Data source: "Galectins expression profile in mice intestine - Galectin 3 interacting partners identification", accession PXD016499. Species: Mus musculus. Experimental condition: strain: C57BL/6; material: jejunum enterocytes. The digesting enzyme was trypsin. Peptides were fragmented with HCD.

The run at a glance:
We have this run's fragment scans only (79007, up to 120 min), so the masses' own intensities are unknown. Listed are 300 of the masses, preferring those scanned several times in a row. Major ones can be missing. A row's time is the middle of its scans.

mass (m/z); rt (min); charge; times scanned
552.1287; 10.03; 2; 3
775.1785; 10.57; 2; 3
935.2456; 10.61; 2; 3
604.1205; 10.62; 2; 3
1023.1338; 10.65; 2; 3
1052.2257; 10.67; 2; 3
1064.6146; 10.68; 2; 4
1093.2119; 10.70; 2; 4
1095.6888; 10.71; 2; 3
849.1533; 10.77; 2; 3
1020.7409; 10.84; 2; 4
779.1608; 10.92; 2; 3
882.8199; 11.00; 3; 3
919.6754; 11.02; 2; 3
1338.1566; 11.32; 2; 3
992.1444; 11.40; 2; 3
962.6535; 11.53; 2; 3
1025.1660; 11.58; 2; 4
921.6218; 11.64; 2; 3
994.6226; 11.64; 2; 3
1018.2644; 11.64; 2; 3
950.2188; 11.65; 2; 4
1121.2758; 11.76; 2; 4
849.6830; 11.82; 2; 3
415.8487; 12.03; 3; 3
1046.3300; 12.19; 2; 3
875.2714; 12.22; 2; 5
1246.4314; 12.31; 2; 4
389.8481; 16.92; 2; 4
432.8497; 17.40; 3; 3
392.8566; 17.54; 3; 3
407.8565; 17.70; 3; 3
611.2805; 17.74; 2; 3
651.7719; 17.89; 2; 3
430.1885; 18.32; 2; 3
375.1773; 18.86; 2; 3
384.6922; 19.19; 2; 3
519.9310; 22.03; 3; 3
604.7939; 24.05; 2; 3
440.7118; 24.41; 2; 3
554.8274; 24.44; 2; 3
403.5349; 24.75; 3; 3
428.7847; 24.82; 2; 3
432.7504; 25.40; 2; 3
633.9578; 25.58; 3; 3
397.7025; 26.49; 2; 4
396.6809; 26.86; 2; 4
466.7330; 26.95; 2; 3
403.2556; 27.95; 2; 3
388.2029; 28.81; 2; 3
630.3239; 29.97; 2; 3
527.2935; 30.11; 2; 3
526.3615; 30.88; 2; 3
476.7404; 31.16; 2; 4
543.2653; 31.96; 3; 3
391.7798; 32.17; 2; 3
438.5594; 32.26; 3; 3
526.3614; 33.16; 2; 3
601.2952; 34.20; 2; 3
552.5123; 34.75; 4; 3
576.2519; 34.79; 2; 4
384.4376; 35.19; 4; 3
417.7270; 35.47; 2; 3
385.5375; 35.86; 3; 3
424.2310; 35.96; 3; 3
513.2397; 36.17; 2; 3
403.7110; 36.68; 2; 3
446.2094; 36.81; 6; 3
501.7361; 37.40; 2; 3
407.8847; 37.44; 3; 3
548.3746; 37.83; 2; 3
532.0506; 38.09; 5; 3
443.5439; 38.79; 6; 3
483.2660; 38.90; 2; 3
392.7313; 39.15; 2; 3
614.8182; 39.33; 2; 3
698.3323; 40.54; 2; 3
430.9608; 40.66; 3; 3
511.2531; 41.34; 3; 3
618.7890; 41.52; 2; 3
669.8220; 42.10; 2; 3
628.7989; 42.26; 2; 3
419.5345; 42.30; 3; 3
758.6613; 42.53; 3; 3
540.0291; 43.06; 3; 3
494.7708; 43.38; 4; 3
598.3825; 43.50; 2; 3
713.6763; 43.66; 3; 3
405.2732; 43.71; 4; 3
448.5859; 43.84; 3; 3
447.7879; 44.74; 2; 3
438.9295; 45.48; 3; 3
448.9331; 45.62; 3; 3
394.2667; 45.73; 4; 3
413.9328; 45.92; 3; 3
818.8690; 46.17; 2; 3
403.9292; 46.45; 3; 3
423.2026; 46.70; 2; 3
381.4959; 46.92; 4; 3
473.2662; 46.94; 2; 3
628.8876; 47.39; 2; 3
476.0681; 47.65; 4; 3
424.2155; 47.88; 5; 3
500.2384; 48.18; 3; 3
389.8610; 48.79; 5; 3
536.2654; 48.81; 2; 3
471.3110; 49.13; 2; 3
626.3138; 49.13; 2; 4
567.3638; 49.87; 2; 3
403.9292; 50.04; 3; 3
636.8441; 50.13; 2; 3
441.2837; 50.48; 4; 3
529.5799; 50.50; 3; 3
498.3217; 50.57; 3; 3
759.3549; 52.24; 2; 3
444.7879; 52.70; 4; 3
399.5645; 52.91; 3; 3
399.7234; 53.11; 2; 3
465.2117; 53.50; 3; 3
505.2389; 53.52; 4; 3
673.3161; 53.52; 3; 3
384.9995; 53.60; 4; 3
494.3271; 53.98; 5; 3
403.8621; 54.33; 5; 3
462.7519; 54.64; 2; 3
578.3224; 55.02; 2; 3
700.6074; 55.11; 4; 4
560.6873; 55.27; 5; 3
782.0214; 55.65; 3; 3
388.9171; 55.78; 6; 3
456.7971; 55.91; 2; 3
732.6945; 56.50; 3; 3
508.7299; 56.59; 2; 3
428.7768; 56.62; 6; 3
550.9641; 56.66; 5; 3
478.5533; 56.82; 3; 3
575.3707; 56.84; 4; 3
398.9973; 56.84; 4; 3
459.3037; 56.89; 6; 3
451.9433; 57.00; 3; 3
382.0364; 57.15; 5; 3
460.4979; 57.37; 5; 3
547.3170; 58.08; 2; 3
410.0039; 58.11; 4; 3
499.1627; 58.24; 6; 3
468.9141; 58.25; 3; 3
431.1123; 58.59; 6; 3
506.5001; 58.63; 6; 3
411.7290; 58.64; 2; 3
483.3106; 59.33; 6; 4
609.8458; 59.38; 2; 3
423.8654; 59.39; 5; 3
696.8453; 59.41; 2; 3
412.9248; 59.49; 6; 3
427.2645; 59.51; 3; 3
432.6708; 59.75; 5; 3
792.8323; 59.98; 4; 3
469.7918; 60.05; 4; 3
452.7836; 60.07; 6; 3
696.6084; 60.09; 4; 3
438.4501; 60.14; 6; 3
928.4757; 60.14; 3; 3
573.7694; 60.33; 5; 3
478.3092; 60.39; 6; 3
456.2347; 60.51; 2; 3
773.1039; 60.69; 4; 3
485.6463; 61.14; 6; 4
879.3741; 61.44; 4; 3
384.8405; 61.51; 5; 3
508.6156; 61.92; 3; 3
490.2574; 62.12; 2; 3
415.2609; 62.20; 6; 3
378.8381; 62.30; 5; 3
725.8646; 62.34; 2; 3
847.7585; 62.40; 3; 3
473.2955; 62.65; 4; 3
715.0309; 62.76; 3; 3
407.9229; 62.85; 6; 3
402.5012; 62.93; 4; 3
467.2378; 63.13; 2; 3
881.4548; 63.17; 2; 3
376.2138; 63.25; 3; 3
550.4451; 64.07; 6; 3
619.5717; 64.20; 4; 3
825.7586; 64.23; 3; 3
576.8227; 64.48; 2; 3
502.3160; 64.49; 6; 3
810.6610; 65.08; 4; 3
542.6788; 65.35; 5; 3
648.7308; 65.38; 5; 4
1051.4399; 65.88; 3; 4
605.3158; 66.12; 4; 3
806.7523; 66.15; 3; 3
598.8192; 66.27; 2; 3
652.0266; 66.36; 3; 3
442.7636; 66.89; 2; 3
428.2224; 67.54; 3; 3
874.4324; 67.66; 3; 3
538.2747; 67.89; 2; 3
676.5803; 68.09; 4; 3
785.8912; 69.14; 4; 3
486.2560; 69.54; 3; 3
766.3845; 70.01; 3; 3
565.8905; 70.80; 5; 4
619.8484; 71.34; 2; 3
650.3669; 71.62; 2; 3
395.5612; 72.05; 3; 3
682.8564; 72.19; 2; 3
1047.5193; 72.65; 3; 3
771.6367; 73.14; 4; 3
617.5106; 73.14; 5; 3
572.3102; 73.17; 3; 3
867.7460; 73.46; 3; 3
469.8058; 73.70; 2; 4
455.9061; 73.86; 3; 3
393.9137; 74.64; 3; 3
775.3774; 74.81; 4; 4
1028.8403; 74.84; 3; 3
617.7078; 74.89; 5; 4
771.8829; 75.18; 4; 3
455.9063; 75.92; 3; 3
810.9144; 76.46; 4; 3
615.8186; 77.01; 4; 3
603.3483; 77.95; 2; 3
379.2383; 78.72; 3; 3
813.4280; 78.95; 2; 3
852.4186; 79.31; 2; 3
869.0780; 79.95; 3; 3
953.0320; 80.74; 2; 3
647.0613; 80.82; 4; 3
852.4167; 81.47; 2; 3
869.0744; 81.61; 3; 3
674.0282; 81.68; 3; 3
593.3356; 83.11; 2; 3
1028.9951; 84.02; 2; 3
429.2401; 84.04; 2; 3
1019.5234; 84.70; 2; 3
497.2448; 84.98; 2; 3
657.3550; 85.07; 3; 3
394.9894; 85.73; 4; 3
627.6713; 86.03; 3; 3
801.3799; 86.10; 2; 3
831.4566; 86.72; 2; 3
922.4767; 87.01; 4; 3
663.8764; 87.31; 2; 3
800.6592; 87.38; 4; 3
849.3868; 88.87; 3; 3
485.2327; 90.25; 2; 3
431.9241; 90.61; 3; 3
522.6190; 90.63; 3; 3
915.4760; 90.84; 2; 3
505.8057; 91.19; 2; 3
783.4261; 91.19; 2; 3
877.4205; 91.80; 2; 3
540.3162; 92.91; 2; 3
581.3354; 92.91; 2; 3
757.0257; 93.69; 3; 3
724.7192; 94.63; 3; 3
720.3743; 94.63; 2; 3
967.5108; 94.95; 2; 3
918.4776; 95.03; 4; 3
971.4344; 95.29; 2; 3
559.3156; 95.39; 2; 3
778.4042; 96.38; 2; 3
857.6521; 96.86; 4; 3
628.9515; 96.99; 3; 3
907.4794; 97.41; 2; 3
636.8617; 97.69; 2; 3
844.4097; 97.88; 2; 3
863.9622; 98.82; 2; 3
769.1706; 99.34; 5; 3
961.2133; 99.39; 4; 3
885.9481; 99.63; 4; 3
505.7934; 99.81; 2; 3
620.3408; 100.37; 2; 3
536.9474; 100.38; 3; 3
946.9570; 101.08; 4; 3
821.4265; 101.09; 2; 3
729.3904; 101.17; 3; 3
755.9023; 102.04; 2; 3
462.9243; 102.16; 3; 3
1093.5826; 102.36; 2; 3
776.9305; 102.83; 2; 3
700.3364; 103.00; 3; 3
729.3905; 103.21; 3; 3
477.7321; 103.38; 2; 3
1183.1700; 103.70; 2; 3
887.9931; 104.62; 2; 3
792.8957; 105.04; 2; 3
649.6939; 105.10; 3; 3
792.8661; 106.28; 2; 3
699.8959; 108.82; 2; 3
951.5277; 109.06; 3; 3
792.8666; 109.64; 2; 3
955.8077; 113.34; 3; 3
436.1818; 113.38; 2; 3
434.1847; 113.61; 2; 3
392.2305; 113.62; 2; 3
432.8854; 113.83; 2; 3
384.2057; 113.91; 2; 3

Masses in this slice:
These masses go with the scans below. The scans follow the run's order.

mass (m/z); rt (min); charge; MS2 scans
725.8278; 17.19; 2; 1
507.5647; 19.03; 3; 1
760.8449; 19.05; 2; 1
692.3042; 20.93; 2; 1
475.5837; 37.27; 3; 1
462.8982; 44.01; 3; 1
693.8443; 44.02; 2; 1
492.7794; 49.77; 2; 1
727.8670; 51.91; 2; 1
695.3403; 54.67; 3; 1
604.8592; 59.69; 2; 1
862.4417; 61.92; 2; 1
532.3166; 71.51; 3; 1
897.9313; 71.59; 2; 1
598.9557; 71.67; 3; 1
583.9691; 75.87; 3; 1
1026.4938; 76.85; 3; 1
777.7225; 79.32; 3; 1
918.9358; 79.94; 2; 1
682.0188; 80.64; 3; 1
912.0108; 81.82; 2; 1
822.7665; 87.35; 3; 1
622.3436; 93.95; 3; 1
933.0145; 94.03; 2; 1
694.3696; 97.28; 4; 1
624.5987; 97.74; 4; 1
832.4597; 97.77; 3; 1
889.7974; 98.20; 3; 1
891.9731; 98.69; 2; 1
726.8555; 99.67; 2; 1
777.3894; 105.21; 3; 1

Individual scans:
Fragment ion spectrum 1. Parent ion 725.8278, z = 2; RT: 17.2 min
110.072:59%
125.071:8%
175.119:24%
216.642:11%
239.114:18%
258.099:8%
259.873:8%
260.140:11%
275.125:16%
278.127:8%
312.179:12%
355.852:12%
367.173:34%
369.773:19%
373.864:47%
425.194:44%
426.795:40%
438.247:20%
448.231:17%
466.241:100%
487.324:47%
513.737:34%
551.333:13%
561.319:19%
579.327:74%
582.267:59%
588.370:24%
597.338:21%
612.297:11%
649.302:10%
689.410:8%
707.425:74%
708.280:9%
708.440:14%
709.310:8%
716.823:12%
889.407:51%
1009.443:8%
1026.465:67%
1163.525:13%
Best match: TWHHYNYHHR
Confidence: confident, 99%
Annotated peaks:
m/z 110.072: immonium H
m/z 175.119: y1
m/z 260.140: a2
m/z 312.179: y2
m/z 425.194: b3
m/z 513.737: y7++
m/z 582.267: y8++
m/z 612.297: y4
m/z 716.823: p-H2O++
m/z 889.407: y6
m/z 1009.443: y7-NH3
m/z 1026.465: y7
m/z 1163.525: y8

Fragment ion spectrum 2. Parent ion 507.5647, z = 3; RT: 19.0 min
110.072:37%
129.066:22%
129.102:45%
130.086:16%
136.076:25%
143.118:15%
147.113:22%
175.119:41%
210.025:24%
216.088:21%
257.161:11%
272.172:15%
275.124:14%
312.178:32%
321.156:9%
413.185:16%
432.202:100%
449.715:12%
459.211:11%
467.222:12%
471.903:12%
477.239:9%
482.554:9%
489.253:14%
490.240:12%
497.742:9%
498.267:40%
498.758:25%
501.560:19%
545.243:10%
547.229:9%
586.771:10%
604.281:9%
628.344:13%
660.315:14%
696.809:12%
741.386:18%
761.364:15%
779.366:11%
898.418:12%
Best match: GAGYHHHTLDPC[Carbamidomethyl]R
Confidence: confident, 99%
Annotated peaks:
m/z 110.072: immonium H
m/z 129.066: b2
m/z 136.076: immonium Y
m/z 175.119: y1
m/z 275.124: int(HH)
m/z 432.202: y3
m/z 449.715: y7++
m/z 467.222: int(HTLD)
m/z 489.253: int(HHTL)
m/z 501.560: p-H2O+++
m/z 545.243: b10++
m/z 547.229: y4
m/z 586.771: y9++
m/z 660.315: y5
m/z 696.809: y11++
m/z 761.364: y6
m/z 898.418: y7

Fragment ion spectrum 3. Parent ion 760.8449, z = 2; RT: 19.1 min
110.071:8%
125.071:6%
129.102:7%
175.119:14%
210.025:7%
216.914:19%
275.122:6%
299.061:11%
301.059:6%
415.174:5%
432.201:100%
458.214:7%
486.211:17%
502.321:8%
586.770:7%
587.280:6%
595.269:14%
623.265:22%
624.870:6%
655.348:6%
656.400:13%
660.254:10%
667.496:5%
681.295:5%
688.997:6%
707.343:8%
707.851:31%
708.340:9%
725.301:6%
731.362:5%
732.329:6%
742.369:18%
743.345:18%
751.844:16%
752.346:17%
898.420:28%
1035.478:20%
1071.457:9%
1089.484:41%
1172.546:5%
The same neutral mass as scan 2, in a different charge state and at about the same time. Recurring here: that scan's y1, y3, y7 and y9++.
Best match: GAGYHHHTLDPC[Carbamidomethyl]R
Confidence: confident, 99%
Annotated peaks:
m/z 110.071: immonium H
m/z 175.119: y1
m/z 275.122: int(HH)
m/z 415.174: y3-NH3
m/z 432.201: y3
m/z 458.214: a5
m/z 486.211: b5
m/z 586.770: y9++
m/z 595.269: a6
m/z 623.265: b6
m/z 732.329: y12++
m/z 743.345: y6-H2O
m/z 751.844: p-H2O++
m/z 752.346: p-H2O++ isotope
m/z 898.420: y7
m/z 1035.478: y8
m/z 1089.484: b10
m/z 1172.546: y9

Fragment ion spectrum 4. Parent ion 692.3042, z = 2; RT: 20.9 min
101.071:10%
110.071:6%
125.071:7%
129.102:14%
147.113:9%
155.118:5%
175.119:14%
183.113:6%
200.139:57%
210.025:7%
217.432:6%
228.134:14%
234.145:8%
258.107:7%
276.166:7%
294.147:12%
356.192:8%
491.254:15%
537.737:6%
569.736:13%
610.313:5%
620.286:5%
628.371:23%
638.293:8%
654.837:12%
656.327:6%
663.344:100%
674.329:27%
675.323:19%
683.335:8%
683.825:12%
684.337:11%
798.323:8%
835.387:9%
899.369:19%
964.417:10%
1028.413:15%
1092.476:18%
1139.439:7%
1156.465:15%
Best match: NIQETC[Carbamidomethyl]M[Oxidation]SQTR
Confidence: confident, 99%
Annotated peaks:
m/z 101.071: immonium Q
m/z 175.119: y1
m/z 200.139: a2
m/z 228.134: b2
m/z 276.166: y2
m/z 356.192: b3
m/z 491.254: y4
m/z 569.736: y9-H2O++
m/z 620.286: y5-H2O
m/z 638.293: y5
m/z 798.323: y6
m/z 899.369: y7
m/z 964.417: y8-CH4SO
m/z 1028.413: y8
m/z 1092.476: y9-CH4SO
m/z 1139.439: y9-NH3
m/z 1156.465: y9

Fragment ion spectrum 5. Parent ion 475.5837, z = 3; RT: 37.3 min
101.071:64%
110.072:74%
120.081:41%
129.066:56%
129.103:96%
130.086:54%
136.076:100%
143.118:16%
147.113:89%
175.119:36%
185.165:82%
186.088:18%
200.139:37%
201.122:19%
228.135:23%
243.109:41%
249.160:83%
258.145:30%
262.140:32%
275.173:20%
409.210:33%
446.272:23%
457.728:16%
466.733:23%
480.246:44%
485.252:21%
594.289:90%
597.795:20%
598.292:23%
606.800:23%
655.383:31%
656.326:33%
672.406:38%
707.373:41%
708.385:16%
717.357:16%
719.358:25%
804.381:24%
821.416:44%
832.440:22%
Best match: LVENHLDSEIQK
Confidence: confident, 99%
Annotated peaks:
m/z 101.071: immonium Q
m/z 110.072: immonium H
m/z 129.103: y1-H2O
m/z 130.086: y1-NH3
m/z 147.113: y1
m/z 185.165: a2
m/z 258.145: y2-NH3
m/z 275.173: y2
m/z 485.252: y8++
m/z 597.795: y10-H2O++
m/z 598.292: y10-NH3++
m/z 606.800: y10++
m/z 656.326: y11++
m/z 719.358: y6
m/z 804.381: b7-NH3
m/z 821.416: b7
m/z 832.440: y7
Further peaks fit a co-eluting peptide: GANINAFDK [z=2] - b2 129.066, b3 243.109, y2 262.140, y3 409.210, y4 480.246, y5 594.289, y6 707.373

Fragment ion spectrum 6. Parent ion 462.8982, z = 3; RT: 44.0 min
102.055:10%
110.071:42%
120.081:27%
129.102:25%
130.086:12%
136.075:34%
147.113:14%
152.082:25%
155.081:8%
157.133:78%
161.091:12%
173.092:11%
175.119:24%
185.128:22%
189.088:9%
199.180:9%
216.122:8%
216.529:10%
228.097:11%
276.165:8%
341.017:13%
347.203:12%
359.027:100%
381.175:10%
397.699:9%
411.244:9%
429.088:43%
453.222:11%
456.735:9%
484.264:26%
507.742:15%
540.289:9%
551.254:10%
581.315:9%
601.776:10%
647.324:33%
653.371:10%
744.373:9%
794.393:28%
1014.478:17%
Best match: AITSGYFYHTAR
Confidence: confident, 99%
Annotated peaks:
m/z 110.071: immonium H
m/z 120.081: immonium F
m/z 136.075: immonium Y
m/z 155.081: int(TA-H2O)
m/z 157.133: a2
m/z 161.091: int(TS-CO)
m/z 173.092: int(TA)
m/z 175.119: y1
m/z 185.128: b2
m/z 189.088: int(TS)
m/z 347.203: y3
m/z 397.699: y6++
m/z 484.264: y4
m/z 507.742: y8++
m/z 551.254: y9++
m/z 601.776: y10++
m/z 647.324: y5
m/z 794.393: y6
m/z 1014.478: y8

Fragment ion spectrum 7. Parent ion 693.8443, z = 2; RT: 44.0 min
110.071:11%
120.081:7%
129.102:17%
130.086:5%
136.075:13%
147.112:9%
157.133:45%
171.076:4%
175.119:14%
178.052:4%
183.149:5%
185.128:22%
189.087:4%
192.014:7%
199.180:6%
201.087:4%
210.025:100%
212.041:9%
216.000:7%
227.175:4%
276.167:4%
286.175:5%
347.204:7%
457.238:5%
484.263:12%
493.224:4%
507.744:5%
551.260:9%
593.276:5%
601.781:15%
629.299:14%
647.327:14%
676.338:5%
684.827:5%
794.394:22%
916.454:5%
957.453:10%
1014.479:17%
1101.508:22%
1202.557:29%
The same neutral mass as scan 6, in a different charge state and at about the same time. Shared peaks include that scan's y3, y4, y5, y6, y8, y8++, y9++ and y10++.
Best match: AITSGYFYHTAR
Confidence: confident, 99%
Annotated peaks:
m/z 110.071: immonium H
m/z 120.081: immonium F
m/z 136.075: immonium Y
m/z 157.133: a2
m/z 171.076: int(TS-H2O)
m/z 175.119: y1
m/z 185.128: b2
m/z 189.087: int(TS)
m/z 286.175: b3
m/z 347.204: y3
m/z 484.263: y4
m/z 507.744: y8++
m/z 551.260: y9++
m/z 601.781: y10++
m/z 647.327: y5
m/z 794.394: y6
m/z 957.453: y7
m/z 1014.479: y8
m/z 1101.508: y9
m/z 1202.557: y10

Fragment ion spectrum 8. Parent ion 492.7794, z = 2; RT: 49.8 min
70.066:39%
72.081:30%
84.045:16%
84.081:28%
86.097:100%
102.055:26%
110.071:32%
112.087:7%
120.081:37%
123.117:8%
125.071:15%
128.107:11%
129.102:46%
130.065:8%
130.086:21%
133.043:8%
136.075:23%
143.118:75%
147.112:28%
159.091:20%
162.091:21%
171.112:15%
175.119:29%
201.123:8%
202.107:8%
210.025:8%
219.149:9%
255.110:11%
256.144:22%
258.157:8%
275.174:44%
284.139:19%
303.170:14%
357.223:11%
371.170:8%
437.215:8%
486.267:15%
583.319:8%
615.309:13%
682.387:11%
Best match: [Delta:H(2)C(2)]-LYVHEAVK
Confidence: unlikely, 35%
Annotated peaks:
m/z 72.081: immonium V
m/z 84.045: immonium E-H2O
m/z 84.081: immonium K-NH3
m/z 86.097: immonium L/I
m/z 102.055: immonium E
m/z 110.071: immonium H
m/z 129.102: y1-H2O
m/z 130.086: y1-NH3
m/z 136.075: immonium Y
m/z 147.112: y1
m/z 275.174: a2
m/z 303.170: b2
m/z 437.215: int(VHEA)
m/z 583.319: y5
m/z 682.387: y6

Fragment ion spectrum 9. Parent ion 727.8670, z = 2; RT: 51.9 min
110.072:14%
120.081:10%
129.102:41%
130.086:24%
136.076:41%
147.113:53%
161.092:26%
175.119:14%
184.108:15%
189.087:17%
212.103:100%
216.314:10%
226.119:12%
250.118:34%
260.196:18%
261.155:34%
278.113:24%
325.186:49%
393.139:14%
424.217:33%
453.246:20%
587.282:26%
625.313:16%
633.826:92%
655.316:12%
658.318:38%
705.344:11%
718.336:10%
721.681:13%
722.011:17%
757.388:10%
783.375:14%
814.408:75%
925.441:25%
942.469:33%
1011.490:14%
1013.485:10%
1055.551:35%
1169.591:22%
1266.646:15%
Best match: TSPNLQGVAYYNK
Confidence: confident, 99%
Annotated peaks:
m/z 129.102: y1-H2O
m/z 130.086: y1-NH3
m/z 136.076: immonium Y
m/z 147.113: y1
m/z 161.092: a2
m/z 184.108: int(PN-CO)
m/z 189.087: b2
m/z 212.103: int(PN)
m/z 250.118: int(YN-CO)
m/z 261.155: y2
m/z 278.113: int(YN)
m/z 325.186: int(PNL)
m/z 424.217: y3
m/z 453.246: int(PNLQ)
m/z 587.282: y4
m/z 625.313: y11-NH3++
m/z 633.826: y11++
m/z 658.318: y5
m/z 757.388: y6
m/z 814.408: y7
m/z 925.441: y8-NH3
m/z 942.469: y8
m/z 1055.551: y9
m/z 1169.591: y10
m/z 1266.646: y11

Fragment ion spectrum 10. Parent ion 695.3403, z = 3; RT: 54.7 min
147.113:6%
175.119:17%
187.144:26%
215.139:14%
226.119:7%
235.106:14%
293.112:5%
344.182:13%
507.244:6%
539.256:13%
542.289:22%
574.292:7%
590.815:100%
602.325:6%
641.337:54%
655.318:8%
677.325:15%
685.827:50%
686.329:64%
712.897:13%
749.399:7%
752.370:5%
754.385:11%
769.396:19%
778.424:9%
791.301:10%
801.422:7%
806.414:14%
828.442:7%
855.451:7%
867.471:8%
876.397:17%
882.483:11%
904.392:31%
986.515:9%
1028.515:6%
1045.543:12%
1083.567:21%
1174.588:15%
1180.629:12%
Best match: TPRDS[Phospho]PGIPPSAGAHQLFR
Confidence: possible, 60%
Close rivals: T[Phospho]PRDSPGIPPSAGAHQLFR - unlikely, 25%
Positional isomers that this scan does not fully resolve.
Annotated peaks (best match):
m/z 175.119: y1
m/z 539.256: b5-H3PO4
m/z 542.289: y10++
m/z 590.815: y11++
m/z 791.301: b7
m/z 806.414: b8-H3PO4
m/z 828.442: y7
m/z 876.397: a8
m/z 904.392: b8
m/z 986.515: y9
m/z 1083.567: y10
m/z 1180.629: y11

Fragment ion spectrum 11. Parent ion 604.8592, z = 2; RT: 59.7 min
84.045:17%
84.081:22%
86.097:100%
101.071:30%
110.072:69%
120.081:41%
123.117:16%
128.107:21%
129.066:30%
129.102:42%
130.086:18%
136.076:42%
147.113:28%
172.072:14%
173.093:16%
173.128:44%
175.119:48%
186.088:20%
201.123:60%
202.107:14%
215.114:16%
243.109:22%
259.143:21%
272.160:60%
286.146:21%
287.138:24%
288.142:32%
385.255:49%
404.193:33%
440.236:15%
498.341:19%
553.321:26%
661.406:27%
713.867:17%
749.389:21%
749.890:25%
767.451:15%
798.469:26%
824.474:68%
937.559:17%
Best match: SLAIGTIIGHAR
Confidence: confident, 99%
Annotated peaks:
m/z 86.097: immonium L/I
m/z 110.072: immonium H
m/z 173.128: a2
m/z 175.119: y1
m/z 201.123: b2
m/z 272.160: b3
m/z 440.236: y4
m/z 553.321: y5
m/z 767.451: y7
m/z 824.474: y8
m/z 937.559: y9

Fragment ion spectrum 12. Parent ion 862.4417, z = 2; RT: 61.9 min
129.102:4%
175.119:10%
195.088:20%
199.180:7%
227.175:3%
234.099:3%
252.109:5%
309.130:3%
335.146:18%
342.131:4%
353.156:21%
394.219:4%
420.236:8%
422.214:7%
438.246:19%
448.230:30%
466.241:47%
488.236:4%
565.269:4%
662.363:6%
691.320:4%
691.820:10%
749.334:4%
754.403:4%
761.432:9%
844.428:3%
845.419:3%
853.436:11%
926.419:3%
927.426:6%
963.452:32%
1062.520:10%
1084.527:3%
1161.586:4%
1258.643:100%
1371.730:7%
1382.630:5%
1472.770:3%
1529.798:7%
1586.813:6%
Best match: HGGTIPVVPTAEFQDR
Confidence: confident, 99%
Annotated peaks:
m/z 175.119: y1
m/z 195.088: b2
m/z 234.099: b3-H2O
m/z 252.109: b3
m/z 335.146: b4-H2O
m/z 353.156: b4
m/z 438.246: a5
m/z 448.230: b5-H2O
m/z 466.241: b5
m/z 565.269: y4
m/z 662.363: b7
m/z 761.432: b8
m/z 853.436: p-H2O++
m/z 963.452: y8
m/z 1062.520: y9
m/z 1161.586: y10
m/z 1258.643: y11
m/z 1371.730: y12
m/z 1472.770: y13
m/z 1529.798: y14
m/z 1586.813: y15

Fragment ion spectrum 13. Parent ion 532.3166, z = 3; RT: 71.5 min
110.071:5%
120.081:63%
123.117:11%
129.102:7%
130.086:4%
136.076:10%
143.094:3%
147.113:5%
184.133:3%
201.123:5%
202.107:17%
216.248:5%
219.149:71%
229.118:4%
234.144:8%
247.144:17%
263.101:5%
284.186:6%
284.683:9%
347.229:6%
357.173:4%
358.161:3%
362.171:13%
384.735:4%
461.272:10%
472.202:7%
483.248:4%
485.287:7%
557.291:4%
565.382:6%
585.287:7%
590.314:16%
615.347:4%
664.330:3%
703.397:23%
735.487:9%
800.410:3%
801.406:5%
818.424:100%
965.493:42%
Best match: RPVVILGPVADIAM[Oxidation]K
Confidence: probable, 90%
Annotated peaks:
m/z 129.102: y1-H2O
m/z 130.086: y1-NH3
m/z 147.113: y1
m/z 565.382: b5
m/z 664.330: y6
m/z 735.487: b7

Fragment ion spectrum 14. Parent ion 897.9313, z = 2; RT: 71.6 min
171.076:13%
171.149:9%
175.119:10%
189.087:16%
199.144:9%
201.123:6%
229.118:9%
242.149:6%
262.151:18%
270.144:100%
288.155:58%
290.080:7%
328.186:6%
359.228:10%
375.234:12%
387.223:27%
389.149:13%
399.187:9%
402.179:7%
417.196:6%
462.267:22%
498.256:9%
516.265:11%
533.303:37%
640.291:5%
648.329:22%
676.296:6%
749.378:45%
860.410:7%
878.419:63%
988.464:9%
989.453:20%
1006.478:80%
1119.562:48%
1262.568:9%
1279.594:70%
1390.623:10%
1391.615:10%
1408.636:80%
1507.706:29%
Best match: STVVEC[Carbamidomethyl]LQETDASLSR
Confidence: confident, 99%
Annotated peaks:
m/z 171.076: b2-H2O
m/z 171.149: int(VV-CO)
m/z 175.119: y1
m/z 189.087: b2
m/z 199.144: int(VV)
m/z 201.123: int(TV)
m/z 229.118: int(VE)
m/z 242.149: int(LQ)
m/z 262.151: y2
m/z 270.144: b3-H2O
m/z 288.155: b3
m/z 290.080: int(EC[Carbamidomethyl])
m/z 328.186: int(VVE)
m/z 359.228: a4
m/z 375.234: y3
m/z 387.223: b4
m/z 389.149: int(VEC[Carbamidomethyl])
m/z 402.179: int(C[Carbamidomethyl]LQ)
m/z 462.267: y4
m/z 498.256: b5-H2O
m/z 516.265: b5
m/z 533.303: y5
m/z 648.329: y6
m/z 676.296: b6
m/z 749.378: y7
m/z 860.410: y8-H2O
m/z 878.419: y8
m/z 988.464: y9-H2O
m/z 989.453: y9-NH3
m/z 1006.478: y9
m/z 1119.562: y10
m/z 1279.594: y11
m/z 1390.623: y12-H2O
m/z 1391.615: y12-NH3
m/z 1408.636: y12
m/z 1507.706: y13

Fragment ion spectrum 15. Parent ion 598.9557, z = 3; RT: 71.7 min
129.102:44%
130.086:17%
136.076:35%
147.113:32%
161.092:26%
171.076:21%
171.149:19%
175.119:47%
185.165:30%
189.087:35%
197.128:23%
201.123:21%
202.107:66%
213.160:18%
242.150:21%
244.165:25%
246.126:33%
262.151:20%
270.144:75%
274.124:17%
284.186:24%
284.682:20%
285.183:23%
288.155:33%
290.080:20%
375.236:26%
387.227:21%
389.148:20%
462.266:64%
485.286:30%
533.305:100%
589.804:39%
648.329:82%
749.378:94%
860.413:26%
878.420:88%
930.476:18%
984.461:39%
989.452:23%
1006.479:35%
Same neutral mass as scan 14, at another charge and at about the same time. Shared peaks include that scan's y2, y3, y4, y5, y6, y7, y8 and y9.
Best match: STVVEC[Carbamidomethyl]LQETDASLSR
Confidence: confident, 99%
Annotated peaks:
m/z 161.092: a2
m/z 171.076: b2-H2O
m/z 175.119: y1
m/z 189.087: b2
m/z 201.123: int(TV)
m/z 242.150: int(LQ)
m/z 246.126: int(C[Carbamidomethyl]L-CO)
m/z 262.151: y2
m/z 270.144: b3-H2O
m/z 274.124: int(C[Carbamidomethyl]L)
m/z 288.155: b3
m/z 290.080: int(EC[Carbamidomethyl])
m/z 375.236: y3
m/z 387.227: b4
m/z 389.148: int(VEC[Carbamidomethyl])
m/z 462.266: y4
m/z 533.305: y5
m/z 648.329: y6
m/z 749.378: y7
m/z 860.413: y8-H2O
m/z 878.420: y8
m/z 989.452: y9-NH3
m/z 1006.479: y9

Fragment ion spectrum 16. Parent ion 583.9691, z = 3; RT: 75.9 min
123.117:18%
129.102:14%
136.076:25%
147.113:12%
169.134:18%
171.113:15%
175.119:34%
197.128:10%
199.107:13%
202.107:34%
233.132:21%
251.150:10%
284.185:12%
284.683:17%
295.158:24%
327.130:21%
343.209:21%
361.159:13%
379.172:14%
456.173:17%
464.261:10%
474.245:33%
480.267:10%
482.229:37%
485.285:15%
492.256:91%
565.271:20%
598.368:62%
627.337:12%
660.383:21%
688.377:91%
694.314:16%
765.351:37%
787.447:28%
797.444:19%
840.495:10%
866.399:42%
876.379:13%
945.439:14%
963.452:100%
Compared with scan 12, this peptide measures about 26.02 Da heavier. The peaks in common include that scan's y1, y4 and y8. Moved by the same mass: scan 12's b4 to 379.172, b5 to 492.256, b7 to 688.377, b8 to 787.447.
Best match: [Delta:H(2)C(2)]-HGGTIPVVPTAEFQDR
Confidence: likely, 80%
Annotated peaks:
m/z 169.134: int(PV-CO)
m/z 171.113: int(PT-CO)
m/z 175.119: y1
m/z 197.128: int(PV)
m/z 199.107: int(PT)
m/z 295.158: b6++
m/z 361.159: b4-H2O
m/z 379.172: b4
m/z 464.261: a5
m/z 474.245: b5-H2O
m/z 482.229: y8++
m/z 492.256: b5
m/z 565.271: y4
m/z 660.383: a7
m/z 688.377: b7
m/z 694.314: y5
m/z 765.351: y6
m/z 787.447: b8
m/z 866.399: y7
m/z 945.439: y8-H2O
m/z 963.452: y8

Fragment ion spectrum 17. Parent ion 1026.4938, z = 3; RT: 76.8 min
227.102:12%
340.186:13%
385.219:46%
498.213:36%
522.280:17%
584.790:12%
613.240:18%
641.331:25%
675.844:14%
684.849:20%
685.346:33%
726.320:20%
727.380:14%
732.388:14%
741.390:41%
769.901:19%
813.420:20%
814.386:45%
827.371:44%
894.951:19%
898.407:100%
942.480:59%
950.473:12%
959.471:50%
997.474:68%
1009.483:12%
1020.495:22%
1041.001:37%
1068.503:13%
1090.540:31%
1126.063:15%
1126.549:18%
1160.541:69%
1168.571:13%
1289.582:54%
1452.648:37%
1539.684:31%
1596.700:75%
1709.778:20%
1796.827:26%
Best match: RLDHYEKPELSLGSYEYVATLDYC[Carbamidomethyl]R
Confidence: confident, 99%
Annotated peaks:
m/z 227.102: int(PE)
m/z 340.186: int(PEL)
m/z 385.219: b3
m/z 498.213: y3
m/z 522.280: b4
m/z 584.790: b9++
m/z 613.240: y4
m/z 641.331: b10++
m/z 675.844: b11-H2O++
m/z 684.849: b11++
m/z 685.346: b5
m/z 726.320: y5
m/z 732.388: b12-H2O++
m/z 741.390: b12++
m/z 769.901: b13++
m/z 813.420: b14++
m/z 814.386: b6
m/z 827.371: y6
m/z 894.951: b15++
m/z 898.407: y7
m/z 942.480: b7
m/z 950.473: b16-H2O++
m/z 959.471: b16++
m/z 997.474: y8
m/z 1020.495: p-H2O+++
m/z 1041.001: b17++
m/z 1068.503: y18++
m/z 1090.540: b18++
m/z 1126.063: b19++
m/z 1160.541: y9
m/z 1168.571: b9
m/z 1289.582: y10
m/z 1452.648: y11
m/z 1539.684: y12
m/z 1596.700: y13
m/z 1709.778: y14
m/z 1796.827: y15

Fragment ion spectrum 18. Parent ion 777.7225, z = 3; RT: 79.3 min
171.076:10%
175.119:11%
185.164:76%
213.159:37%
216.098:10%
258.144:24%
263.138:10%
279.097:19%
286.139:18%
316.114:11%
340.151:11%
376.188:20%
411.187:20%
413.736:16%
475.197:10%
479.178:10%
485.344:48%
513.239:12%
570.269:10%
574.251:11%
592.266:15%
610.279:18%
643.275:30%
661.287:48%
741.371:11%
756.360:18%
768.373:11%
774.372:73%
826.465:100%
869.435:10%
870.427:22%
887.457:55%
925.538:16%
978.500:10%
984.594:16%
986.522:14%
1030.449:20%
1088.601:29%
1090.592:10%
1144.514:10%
Best match: [Acetyl]-EQGATVLC[Carbamidomethyl]GGEVYVPEDPKLK
Confidence: unlikely, 35%
Annotated peaks:
m/z 286.139: int(GEV)
m/z 413.736: y7++
m/z 485.344: y4
m/z 610.279: b6-H2O
m/z 741.371: b7
m/z 826.465: y7
m/z 925.538: y8
m/z 1088.601: y9
m/z 1144.514: b11

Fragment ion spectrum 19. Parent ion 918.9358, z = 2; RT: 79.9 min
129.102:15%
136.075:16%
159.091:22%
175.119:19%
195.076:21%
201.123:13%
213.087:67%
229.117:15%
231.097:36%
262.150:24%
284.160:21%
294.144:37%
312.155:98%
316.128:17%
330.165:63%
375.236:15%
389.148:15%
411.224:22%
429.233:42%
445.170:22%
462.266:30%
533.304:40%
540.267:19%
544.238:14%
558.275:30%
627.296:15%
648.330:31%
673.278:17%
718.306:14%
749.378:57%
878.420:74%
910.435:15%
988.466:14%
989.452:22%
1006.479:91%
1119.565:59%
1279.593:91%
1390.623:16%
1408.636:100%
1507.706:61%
Against scan 14, this peptide measures about 42.01 Da heavier. Shared peaks include scan 14's y6, y7, y8, y9, y10, y11, y12 and y13. Moved by the same mass: scan 14's b2 to 231.097, b3 to 330.165, b4 to 429.233, b5 to 558.275, b6 to 718.306.
Best match: [Acetyl]-STVVEC[Carbamidomethyl]LQETDASLSR
Confidence: probable, 85%
Annotated peaks:
m/z 175.119: y1
m/z 201.123: int(TV)
m/z 213.087: b2-H2O
m/z 229.117: int(VE)
m/z 231.097: b2
m/z 262.150: y2
m/z 312.155: b3-H2O
m/z 330.165: b3
m/z 375.236: y3
m/z 389.148: int(VEC[Carbamidomethyl])
m/z 411.224: b4-H2O
m/z 429.233: b4
m/z 462.266: y4
m/z 533.304: y5
m/z 540.267: b5-H2O
m/z 558.275: b5
m/z 648.330: y6
m/z 718.306: b6
m/z 749.378: y7
m/z 878.420: y8
m/z 988.466: y9-H2O
m/z 989.452: y9-NH3
m/z 1006.479: y9
m/z 1119.565: y10
m/z 1279.593: y11
m/z 1390.623: y12-H2O
m/z 1408.636: y12
m/z 1507.706: y13

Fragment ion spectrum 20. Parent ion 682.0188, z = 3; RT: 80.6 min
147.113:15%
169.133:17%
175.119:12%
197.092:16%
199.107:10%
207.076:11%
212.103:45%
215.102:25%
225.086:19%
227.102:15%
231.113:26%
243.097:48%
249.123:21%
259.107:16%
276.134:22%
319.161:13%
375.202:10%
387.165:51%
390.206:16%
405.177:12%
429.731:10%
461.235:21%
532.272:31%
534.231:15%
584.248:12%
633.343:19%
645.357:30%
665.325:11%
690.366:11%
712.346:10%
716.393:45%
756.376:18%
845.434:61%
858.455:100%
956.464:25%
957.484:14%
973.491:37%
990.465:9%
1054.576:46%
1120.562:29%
Best match: EFQFLNPNPVPEDLEKK
Confidence: probable, 90%
Annotated peaks:
m/z 147.113: y1
m/z 249.123: a2
m/z 259.107: b2-H2O
m/z 375.202: int(FLN)
m/z 387.165: b3-H2O
m/z 405.177: b3
m/z 429.731: y7++
m/z 534.231: b4-H2O
m/z 633.343: y11++
m/z 665.325: b5
m/z 690.366: y12++
m/z 712.346: int(PEDLEK)
m/z 858.455: y7
m/z 990.465: b8
m/z 1054.576: y9

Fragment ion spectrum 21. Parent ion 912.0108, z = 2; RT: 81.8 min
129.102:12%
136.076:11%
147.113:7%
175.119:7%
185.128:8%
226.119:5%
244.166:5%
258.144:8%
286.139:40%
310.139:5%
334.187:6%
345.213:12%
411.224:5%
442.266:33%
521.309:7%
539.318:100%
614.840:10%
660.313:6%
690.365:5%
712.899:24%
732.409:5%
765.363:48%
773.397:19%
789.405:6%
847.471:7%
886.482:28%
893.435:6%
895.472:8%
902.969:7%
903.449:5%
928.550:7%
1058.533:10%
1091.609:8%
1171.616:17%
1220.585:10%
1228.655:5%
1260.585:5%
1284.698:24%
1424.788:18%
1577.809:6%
Best match: ADVIPVHYYLIPPPTK
Confidence: confident, 99%
Annotated peaks:
m/z 129.102: y1-H2O
m/z 136.076: immonium Y
m/z 147.113: y1
m/z 258.144: a3
m/z 286.139: b3
m/z 334.187: int(PVH)
m/z 345.213: y3
m/z 442.266: y4
m/z 521.309: y5-H2O
m/z 539.318: y5
m/z 614.840: y10++
m/z 660.313: int(PVHYY)
m/z 712.899: y12++
m/z 732.409: b7
m/z 773.397: int(PVHYYL)
m/z 895.472: b8
m/z 928.550: y8
m/z 1058.533: b9
m/z 1091.609: y9
m/z 1171.616: b10
m/z 1284.698: b11
m/z 1424.788: y12

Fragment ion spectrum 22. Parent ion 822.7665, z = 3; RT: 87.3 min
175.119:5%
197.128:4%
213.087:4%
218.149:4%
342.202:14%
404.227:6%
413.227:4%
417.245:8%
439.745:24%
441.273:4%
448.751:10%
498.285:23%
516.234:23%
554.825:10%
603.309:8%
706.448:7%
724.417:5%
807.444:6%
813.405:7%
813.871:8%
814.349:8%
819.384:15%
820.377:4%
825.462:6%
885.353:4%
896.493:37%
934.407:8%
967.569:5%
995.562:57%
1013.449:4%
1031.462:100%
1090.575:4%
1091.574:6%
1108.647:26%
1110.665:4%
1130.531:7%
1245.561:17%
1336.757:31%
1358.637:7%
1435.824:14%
Best match: [Acetyl]-RLVGQGATAVLLDVPDSEGEAQAK
Confidence: possible, 50%
Annotated peaks:
m/z 197.128: int(VP)
m/z 213.087: int(PD)
m/z 218.149: y2
m/z 342.202: int(LLD)
m/z 404.227: b8-H2O++
m/z 417.245: y4
m/z 439.745: b9-H2O++
m/z 441.273: int(VLLD)
m/z 448.751: b9++
m/z 498.285: b10++
m/z 516.234: y10++
m/z 554.825: b11++
m/z 603.309: y6
m/z 807.444: b8-H2O
m/z 819.384: y8
m/z 825.462: b8
m/z 896.493: b9
m/z 934.407: y9
m/z 967.569: a10
m/z 995.562: b10
m/z 1013.449: y10-H2O
m/z 1031.462: y10
m/z 1108.647: b11
m/z 1130.531: y11
m/z 1245.561: y12
m/z 1336.757: b13
m/z 1358.637: y13
m/z 1435.824: b14

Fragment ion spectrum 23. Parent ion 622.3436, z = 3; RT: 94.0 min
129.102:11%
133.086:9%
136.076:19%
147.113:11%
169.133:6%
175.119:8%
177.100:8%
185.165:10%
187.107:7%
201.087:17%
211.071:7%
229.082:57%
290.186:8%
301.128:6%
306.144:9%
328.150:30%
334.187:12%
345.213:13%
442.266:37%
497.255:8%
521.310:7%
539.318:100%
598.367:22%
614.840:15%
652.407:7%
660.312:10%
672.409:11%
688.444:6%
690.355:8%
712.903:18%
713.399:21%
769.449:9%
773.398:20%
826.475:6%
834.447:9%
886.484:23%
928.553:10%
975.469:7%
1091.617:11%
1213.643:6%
Against scan 21, the neutral mass is about 42.00 Da heavier. The peaks in common include scan 21's y1, y3, y4, y5, y8, y9, y10++ and y12++. Shifted by that mass: that scan's b3 to 328.150.
Best match: [Acetyl]-ADVIPVHYYLIPPPTK
Confidence: probable, 85%
Annotated peaks:
m/z 129.102: y1-H2O
m/z 136.076: immonium Y
m/z 147.113: y1
m/z 201.087: a2
m/z 211.071: b2-H2O
m/z 229.082: b2
m/z 301.128: int(HY)
m/z 328.150: b3
m/z 334.187: int(PVH)
m/z 345.213: y3
m/z 442.266: y4
m/z 521.310: y5-H2O
m/z 539.318: y5
m/z 614.840: y10++
m/z 652.407: y6
m/z 660.312: int(PVHYY)
m/z 712.903: y12++
m/z 713.399: y12++ isotope
m/z 769.449: y13++
m/z 773.398: int(PVHYYL)
m/z 928.553: y8
m/z 1091.617: y9

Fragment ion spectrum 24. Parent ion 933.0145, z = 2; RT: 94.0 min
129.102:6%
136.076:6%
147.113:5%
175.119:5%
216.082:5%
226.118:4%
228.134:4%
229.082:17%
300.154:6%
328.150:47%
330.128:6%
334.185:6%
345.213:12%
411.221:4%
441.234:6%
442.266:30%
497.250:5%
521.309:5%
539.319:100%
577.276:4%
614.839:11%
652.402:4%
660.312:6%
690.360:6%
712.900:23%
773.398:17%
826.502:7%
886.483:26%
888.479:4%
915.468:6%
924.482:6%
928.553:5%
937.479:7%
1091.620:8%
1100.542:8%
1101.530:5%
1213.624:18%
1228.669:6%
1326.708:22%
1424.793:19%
The same neutral mass as scan 23, at another charge and at about the same time. Shared peaks include that scan's y3, y4, y5, y6, y8, y9, y10++ and y12++.
Best match: [Acetyl]-ADVIPVHYYLIPPPTK
Confidence: likely, 80%
Annotated peaks:
m/z 129.102: y1-H2O
m/z 136.076: immonium Y
m/z 147.113: y1
m/z 229.082: b2
m/z 300.154: a3
m/z 328.150: b3
m/z 334.185: int(PVH)
m/z 345.213: y3
m/z 441.234: b4
m/z 442.266: y4
m/z 497.250: int(PVHY)
m/z 521.309: y5-H2O
m/z 539.319: y5
m/z 577.276: int(HYYL)
m/z 614.839: y10++
m/z 652.402: y6
m/z 660.312: int(PVHYY)
m/z 712.900: y12++
m/z 773.398: int(PVHYYL)
m/z 928.553: y8
m/z 937.479: b8
m/z 1091.620: y9
m/z 1100.542: b9
m/z 1213.624: b10
m/z 1228.669: y10
m/z 1326.708: b11
m/z 1424.793: y12

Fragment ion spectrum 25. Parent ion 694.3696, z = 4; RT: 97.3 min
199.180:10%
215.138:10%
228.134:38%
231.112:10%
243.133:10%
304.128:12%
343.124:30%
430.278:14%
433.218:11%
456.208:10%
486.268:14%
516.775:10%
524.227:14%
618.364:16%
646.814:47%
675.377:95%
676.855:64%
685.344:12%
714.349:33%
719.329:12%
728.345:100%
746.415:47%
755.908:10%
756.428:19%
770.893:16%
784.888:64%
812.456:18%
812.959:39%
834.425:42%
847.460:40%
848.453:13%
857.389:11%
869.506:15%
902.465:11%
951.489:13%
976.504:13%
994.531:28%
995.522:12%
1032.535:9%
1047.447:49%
Best match: ILTHFHTTPEDYIVIFTAGSTAALR
Confidence: probable, 90%
Annotated peaks:
m/z 199.180: a2
m/z 215.138: int(LT)
m/z 430.278: y4
m/z 618.364: y6
m/z 646.814: b11++
m/z 675.377: y7
m/z 728.345: b12++
m/z 746.415: y8
m/z 784.888: b13++
m/z 834.425: b14++
m/z 847.460: y9
m/z 951.489: b8
m/z 976.504: y10-H2O
m/z 994.531: y10

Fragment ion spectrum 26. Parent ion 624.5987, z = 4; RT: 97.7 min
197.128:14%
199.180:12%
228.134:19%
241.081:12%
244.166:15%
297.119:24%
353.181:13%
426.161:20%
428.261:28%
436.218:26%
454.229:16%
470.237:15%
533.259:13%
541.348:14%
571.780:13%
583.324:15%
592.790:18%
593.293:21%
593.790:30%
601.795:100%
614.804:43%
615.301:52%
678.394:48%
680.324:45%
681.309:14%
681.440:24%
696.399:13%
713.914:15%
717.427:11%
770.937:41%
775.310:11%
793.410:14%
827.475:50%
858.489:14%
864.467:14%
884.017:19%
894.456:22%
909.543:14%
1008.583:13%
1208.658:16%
Best match: EGQELTALLNAPHIQALLLAHDK
Confidence: probable, 90%
Annotated peaks:
m/z 297.119: b3-H2O
m/z 426.161: b4-H2O
m/z 470.237: y4
m/z 583.324: y5
m/z 678.394: y12++
m/z 696.399: y6
m/z 713.914: y13++
m/z 770.937: y14++
m/z 827.475: y15++
m/z 884.017: y16++
m/z 1008.583: y9

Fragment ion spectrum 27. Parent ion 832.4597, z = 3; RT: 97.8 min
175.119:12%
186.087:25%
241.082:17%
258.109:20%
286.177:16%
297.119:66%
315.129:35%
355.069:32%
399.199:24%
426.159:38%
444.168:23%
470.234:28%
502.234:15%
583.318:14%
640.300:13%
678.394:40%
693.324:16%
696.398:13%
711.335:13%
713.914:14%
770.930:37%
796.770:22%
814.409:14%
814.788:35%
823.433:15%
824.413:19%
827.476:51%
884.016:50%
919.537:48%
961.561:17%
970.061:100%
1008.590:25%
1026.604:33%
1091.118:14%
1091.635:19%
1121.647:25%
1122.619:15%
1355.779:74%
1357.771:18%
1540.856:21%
The same neutral mass as scan 26, in a different charge state and at about the same time. Shared peaks include that scan's y5, y6, y9, y12++, y13++, y14++, y15++ and y16++.
Best match: EGQELTALLNAPHIQALLLAHDK
Confidence: confident, 99%
Annotated peaks:
m/z 186.087: int(GQ)
m/z 258.109: int(QE)
m/z 286.177: int(LTA)
m/z 297.119: b3-H2O
m/z 315.129: b3
m/z 399.199: y3
m/z 426.159: b4-H2O
m/z 444.168: b4
m/z 470.234: y4
m/z 583.318: y5
m/z 640.300: b6-H2O
m/z 678.394: y12++
m/z 696.398: y6
m/z 711.335: b7-H2O
m/z 713.914: y13++
m/z 770.930: y14++
m/z 824.413: b8-H2O
m/z 827.476: y15++
m/z 884.016: y16++
m/z 919.537: y17++
m/z 970.061: y18++
m/z 1008.590: y9
m/z 1026.604: y19++
m/z 1091.118: y20++
m/z 1355.779: y12
m/z 1540.856: y14

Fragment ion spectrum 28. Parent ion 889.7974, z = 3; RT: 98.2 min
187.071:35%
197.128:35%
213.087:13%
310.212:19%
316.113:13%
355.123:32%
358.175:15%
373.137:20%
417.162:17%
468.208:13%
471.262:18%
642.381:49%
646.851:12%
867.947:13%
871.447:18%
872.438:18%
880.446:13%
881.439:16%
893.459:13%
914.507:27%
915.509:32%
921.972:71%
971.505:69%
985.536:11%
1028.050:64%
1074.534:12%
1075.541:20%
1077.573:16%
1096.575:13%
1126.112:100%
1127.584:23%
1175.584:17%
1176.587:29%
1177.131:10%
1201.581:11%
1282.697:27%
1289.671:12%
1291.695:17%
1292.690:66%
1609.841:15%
Best match: GEETPVIVGSALC[Carbamidomethyl]ALEQRDPELGVK
Confidence: probable, 90%
Annotated peaks:
m/z 187.071: b2
m/z 197.128: int(PV)
m/z 213.087: int(DP)
m/z 310.212: int(PVI)
m/z 316.113: b3
m/z 417.162: b4
m/z 642.381: y6
m/z 893.459: y16++
m/z 921.972: y17++
m/z 971.505: y18++
m/z 1028.050: y19++
m/z 1077.573: y20++
m/z 1126.112: y21++
m/z 1609.841: y14-H2O

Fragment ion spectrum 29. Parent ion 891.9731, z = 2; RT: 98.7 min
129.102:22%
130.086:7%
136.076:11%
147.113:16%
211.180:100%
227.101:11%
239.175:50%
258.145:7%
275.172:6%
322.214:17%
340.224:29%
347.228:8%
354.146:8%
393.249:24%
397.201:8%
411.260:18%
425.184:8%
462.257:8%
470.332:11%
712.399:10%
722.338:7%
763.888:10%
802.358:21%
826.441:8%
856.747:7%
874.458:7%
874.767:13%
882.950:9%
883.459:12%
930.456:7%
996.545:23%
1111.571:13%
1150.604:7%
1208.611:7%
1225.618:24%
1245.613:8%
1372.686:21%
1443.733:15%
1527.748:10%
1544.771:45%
Best match: [Delta:H(2)C(2)]-VITAFNDGLNHLDSLK
Confidence: likely, 75%
Annotated peaks:
m/z 129.102: y1-H2O
m/z 130.086: y1-NH3
m/z 147.113: y1
m/z 211.180: a2
m/z 239.175: b2
m/z 322.214: b3-H2O
m/z 340.224: b3
m/z 347.228: y3
m/z 393.249: b4-H2O
m/z 411.260: b4
m/z 462.257: y4
m/z 712.399: y6
m/z 763.888: y14-H2O++
m/z 826.441: y7
m/z 883.459: p-NH3++
m/z 996.545: y9
m/z 1111.571: y10
m/z 1208.611: b11
m/z 1225.618: y11
m/z 1372.686: y12
m/z 1443.733: y13
m/z 1527.748: y14-NH3
m/z 1544.771: y14

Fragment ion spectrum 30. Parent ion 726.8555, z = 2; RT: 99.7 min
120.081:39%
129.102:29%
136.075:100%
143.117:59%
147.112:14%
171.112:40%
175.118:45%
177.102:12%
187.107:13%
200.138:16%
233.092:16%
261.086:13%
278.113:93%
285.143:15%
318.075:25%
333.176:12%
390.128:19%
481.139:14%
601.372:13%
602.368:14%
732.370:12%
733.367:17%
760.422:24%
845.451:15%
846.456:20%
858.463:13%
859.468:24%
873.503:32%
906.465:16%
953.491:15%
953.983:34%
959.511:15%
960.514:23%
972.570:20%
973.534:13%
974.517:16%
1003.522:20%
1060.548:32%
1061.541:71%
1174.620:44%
Best match: [Acetyl]-DC[Carbamidomethyl]YVLSQLVGEK
Confidence: likely, 80%
Annotated peaks:
m/z 129.102: y1-H2O
m/z 136.075: immonium Y
m/z 147.112: y1
m/z 318.075: b2
m/z 333.176: y3
m/z 481.139: b3
m/z 760.422: y7
m/z 873.503: y8
m/z 972.570: y9

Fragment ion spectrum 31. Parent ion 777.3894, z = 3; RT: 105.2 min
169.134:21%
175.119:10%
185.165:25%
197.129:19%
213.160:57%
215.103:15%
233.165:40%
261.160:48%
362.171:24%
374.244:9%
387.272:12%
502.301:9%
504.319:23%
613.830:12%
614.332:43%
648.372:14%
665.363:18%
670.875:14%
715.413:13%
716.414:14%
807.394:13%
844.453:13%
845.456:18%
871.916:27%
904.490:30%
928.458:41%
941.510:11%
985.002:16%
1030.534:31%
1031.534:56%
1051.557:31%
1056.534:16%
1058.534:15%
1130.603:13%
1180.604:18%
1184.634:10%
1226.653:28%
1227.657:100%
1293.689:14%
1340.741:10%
Best match: VDFLIENDAEKDYLYDVLR
Confidence: confident, 99%
Annotated peaks:
m/z 175.119: y1
m/z 215.103: b2
m/z 362.171: b3
m/z 374.244: int(FLI)
m/z 387.272: y3
m/z 502.301: y4
m/z 665.363: y5
m/z 807.394: y13++
m/z 871.916: y14++
m/z 928.458: y15++
m/z 941.510: y7
m/z 985.002: y16++
m/z 1056.534: y8
m/z 1058.534: y17++
m/z 1184.634: y9
Further peaks fit a co-eluting peptide: VLLPVWEAEGLGLR [z=2] - b2 213.160, y7 715.413, y8 844.453, y9 1030.534, y11 1226.653

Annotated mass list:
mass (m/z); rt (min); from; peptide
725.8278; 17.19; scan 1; TWHHYNYHHR
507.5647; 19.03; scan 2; GAGYHHHTLDPC[Carbamidomethyl]R
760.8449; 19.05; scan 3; GAGYHHHTLDPC[Carbamidomethyl]R
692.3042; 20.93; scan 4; NIQETC[Carbamidomethyl]M[Oxidation]SQTR
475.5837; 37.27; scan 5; LVENHLDSEIQK
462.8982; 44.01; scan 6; AITSGYFYHTAR
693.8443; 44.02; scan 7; AITSGYFYHTAR
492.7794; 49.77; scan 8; [Delta:H(2)C(2)]-LYVHEAVK (only a guess)
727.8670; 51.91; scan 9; TSPNLQGVAYYNK
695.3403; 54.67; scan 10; TPRDS[Phospho]PGIPPSAGAHQLFR (site uncertain)
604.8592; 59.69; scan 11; SLAIGTIIGHAR
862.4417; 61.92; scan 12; HGGTIPVVPTAEFQDR
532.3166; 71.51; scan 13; RPVVILGPVADIAM[Oxidation]K
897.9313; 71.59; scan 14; STVVEC[Carbamidomethyl]LQETDASLSR
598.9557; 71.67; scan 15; STVVEC[Carbamidomethyl]LQETDASLSR
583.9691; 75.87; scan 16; [Delta:H(2)C(2)]-HGGTIPVVPTAEFQDR (uncertain)
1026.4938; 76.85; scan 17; RLDHYEKPELSLGSYEYVATLDYC[Carbamidomethyl]R
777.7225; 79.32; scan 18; [Acetyl]-EQGATVLC[Carbamidomethyl]GGEVYVPEDPKLK (only a guess)
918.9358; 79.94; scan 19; [Acetyl]-STVVEC[Carbamidomethyl]LQETDASLSR
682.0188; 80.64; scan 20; EFQFLNPNPVPEDLEKK
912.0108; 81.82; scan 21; ADVIPVHYYLIPPPTK
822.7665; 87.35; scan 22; [Acetyl]-RLVGQGATAVLLDVPDSEGEAQAK (uncertain)
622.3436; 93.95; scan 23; [Acetyl]-ADVIPVHYYLIPPPTK
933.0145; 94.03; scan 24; [Acetyl]-ADVIPVHYYLIPPPTK (uncertain)
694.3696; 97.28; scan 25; ILTHFHTTPEDYIVIFTAGSTAALR
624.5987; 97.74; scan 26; EGQELTALLNAPHIQALLLAHDK
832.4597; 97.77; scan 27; EGQELTALLNAPHIQALLLAHDK
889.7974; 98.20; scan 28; GEETPVIVGSALC[Carbamidomethyl]ALEQRDPELGVK
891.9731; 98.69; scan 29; [Delta:H(2)C(2)]-VITAFNDGLNHLDSLK (uncertain)
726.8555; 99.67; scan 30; [Acetyl]-DC[Carbamidomethyl]YVLSQLVGEK (uncertain)
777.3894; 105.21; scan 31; VDFLIENDAEKDYLYDVLR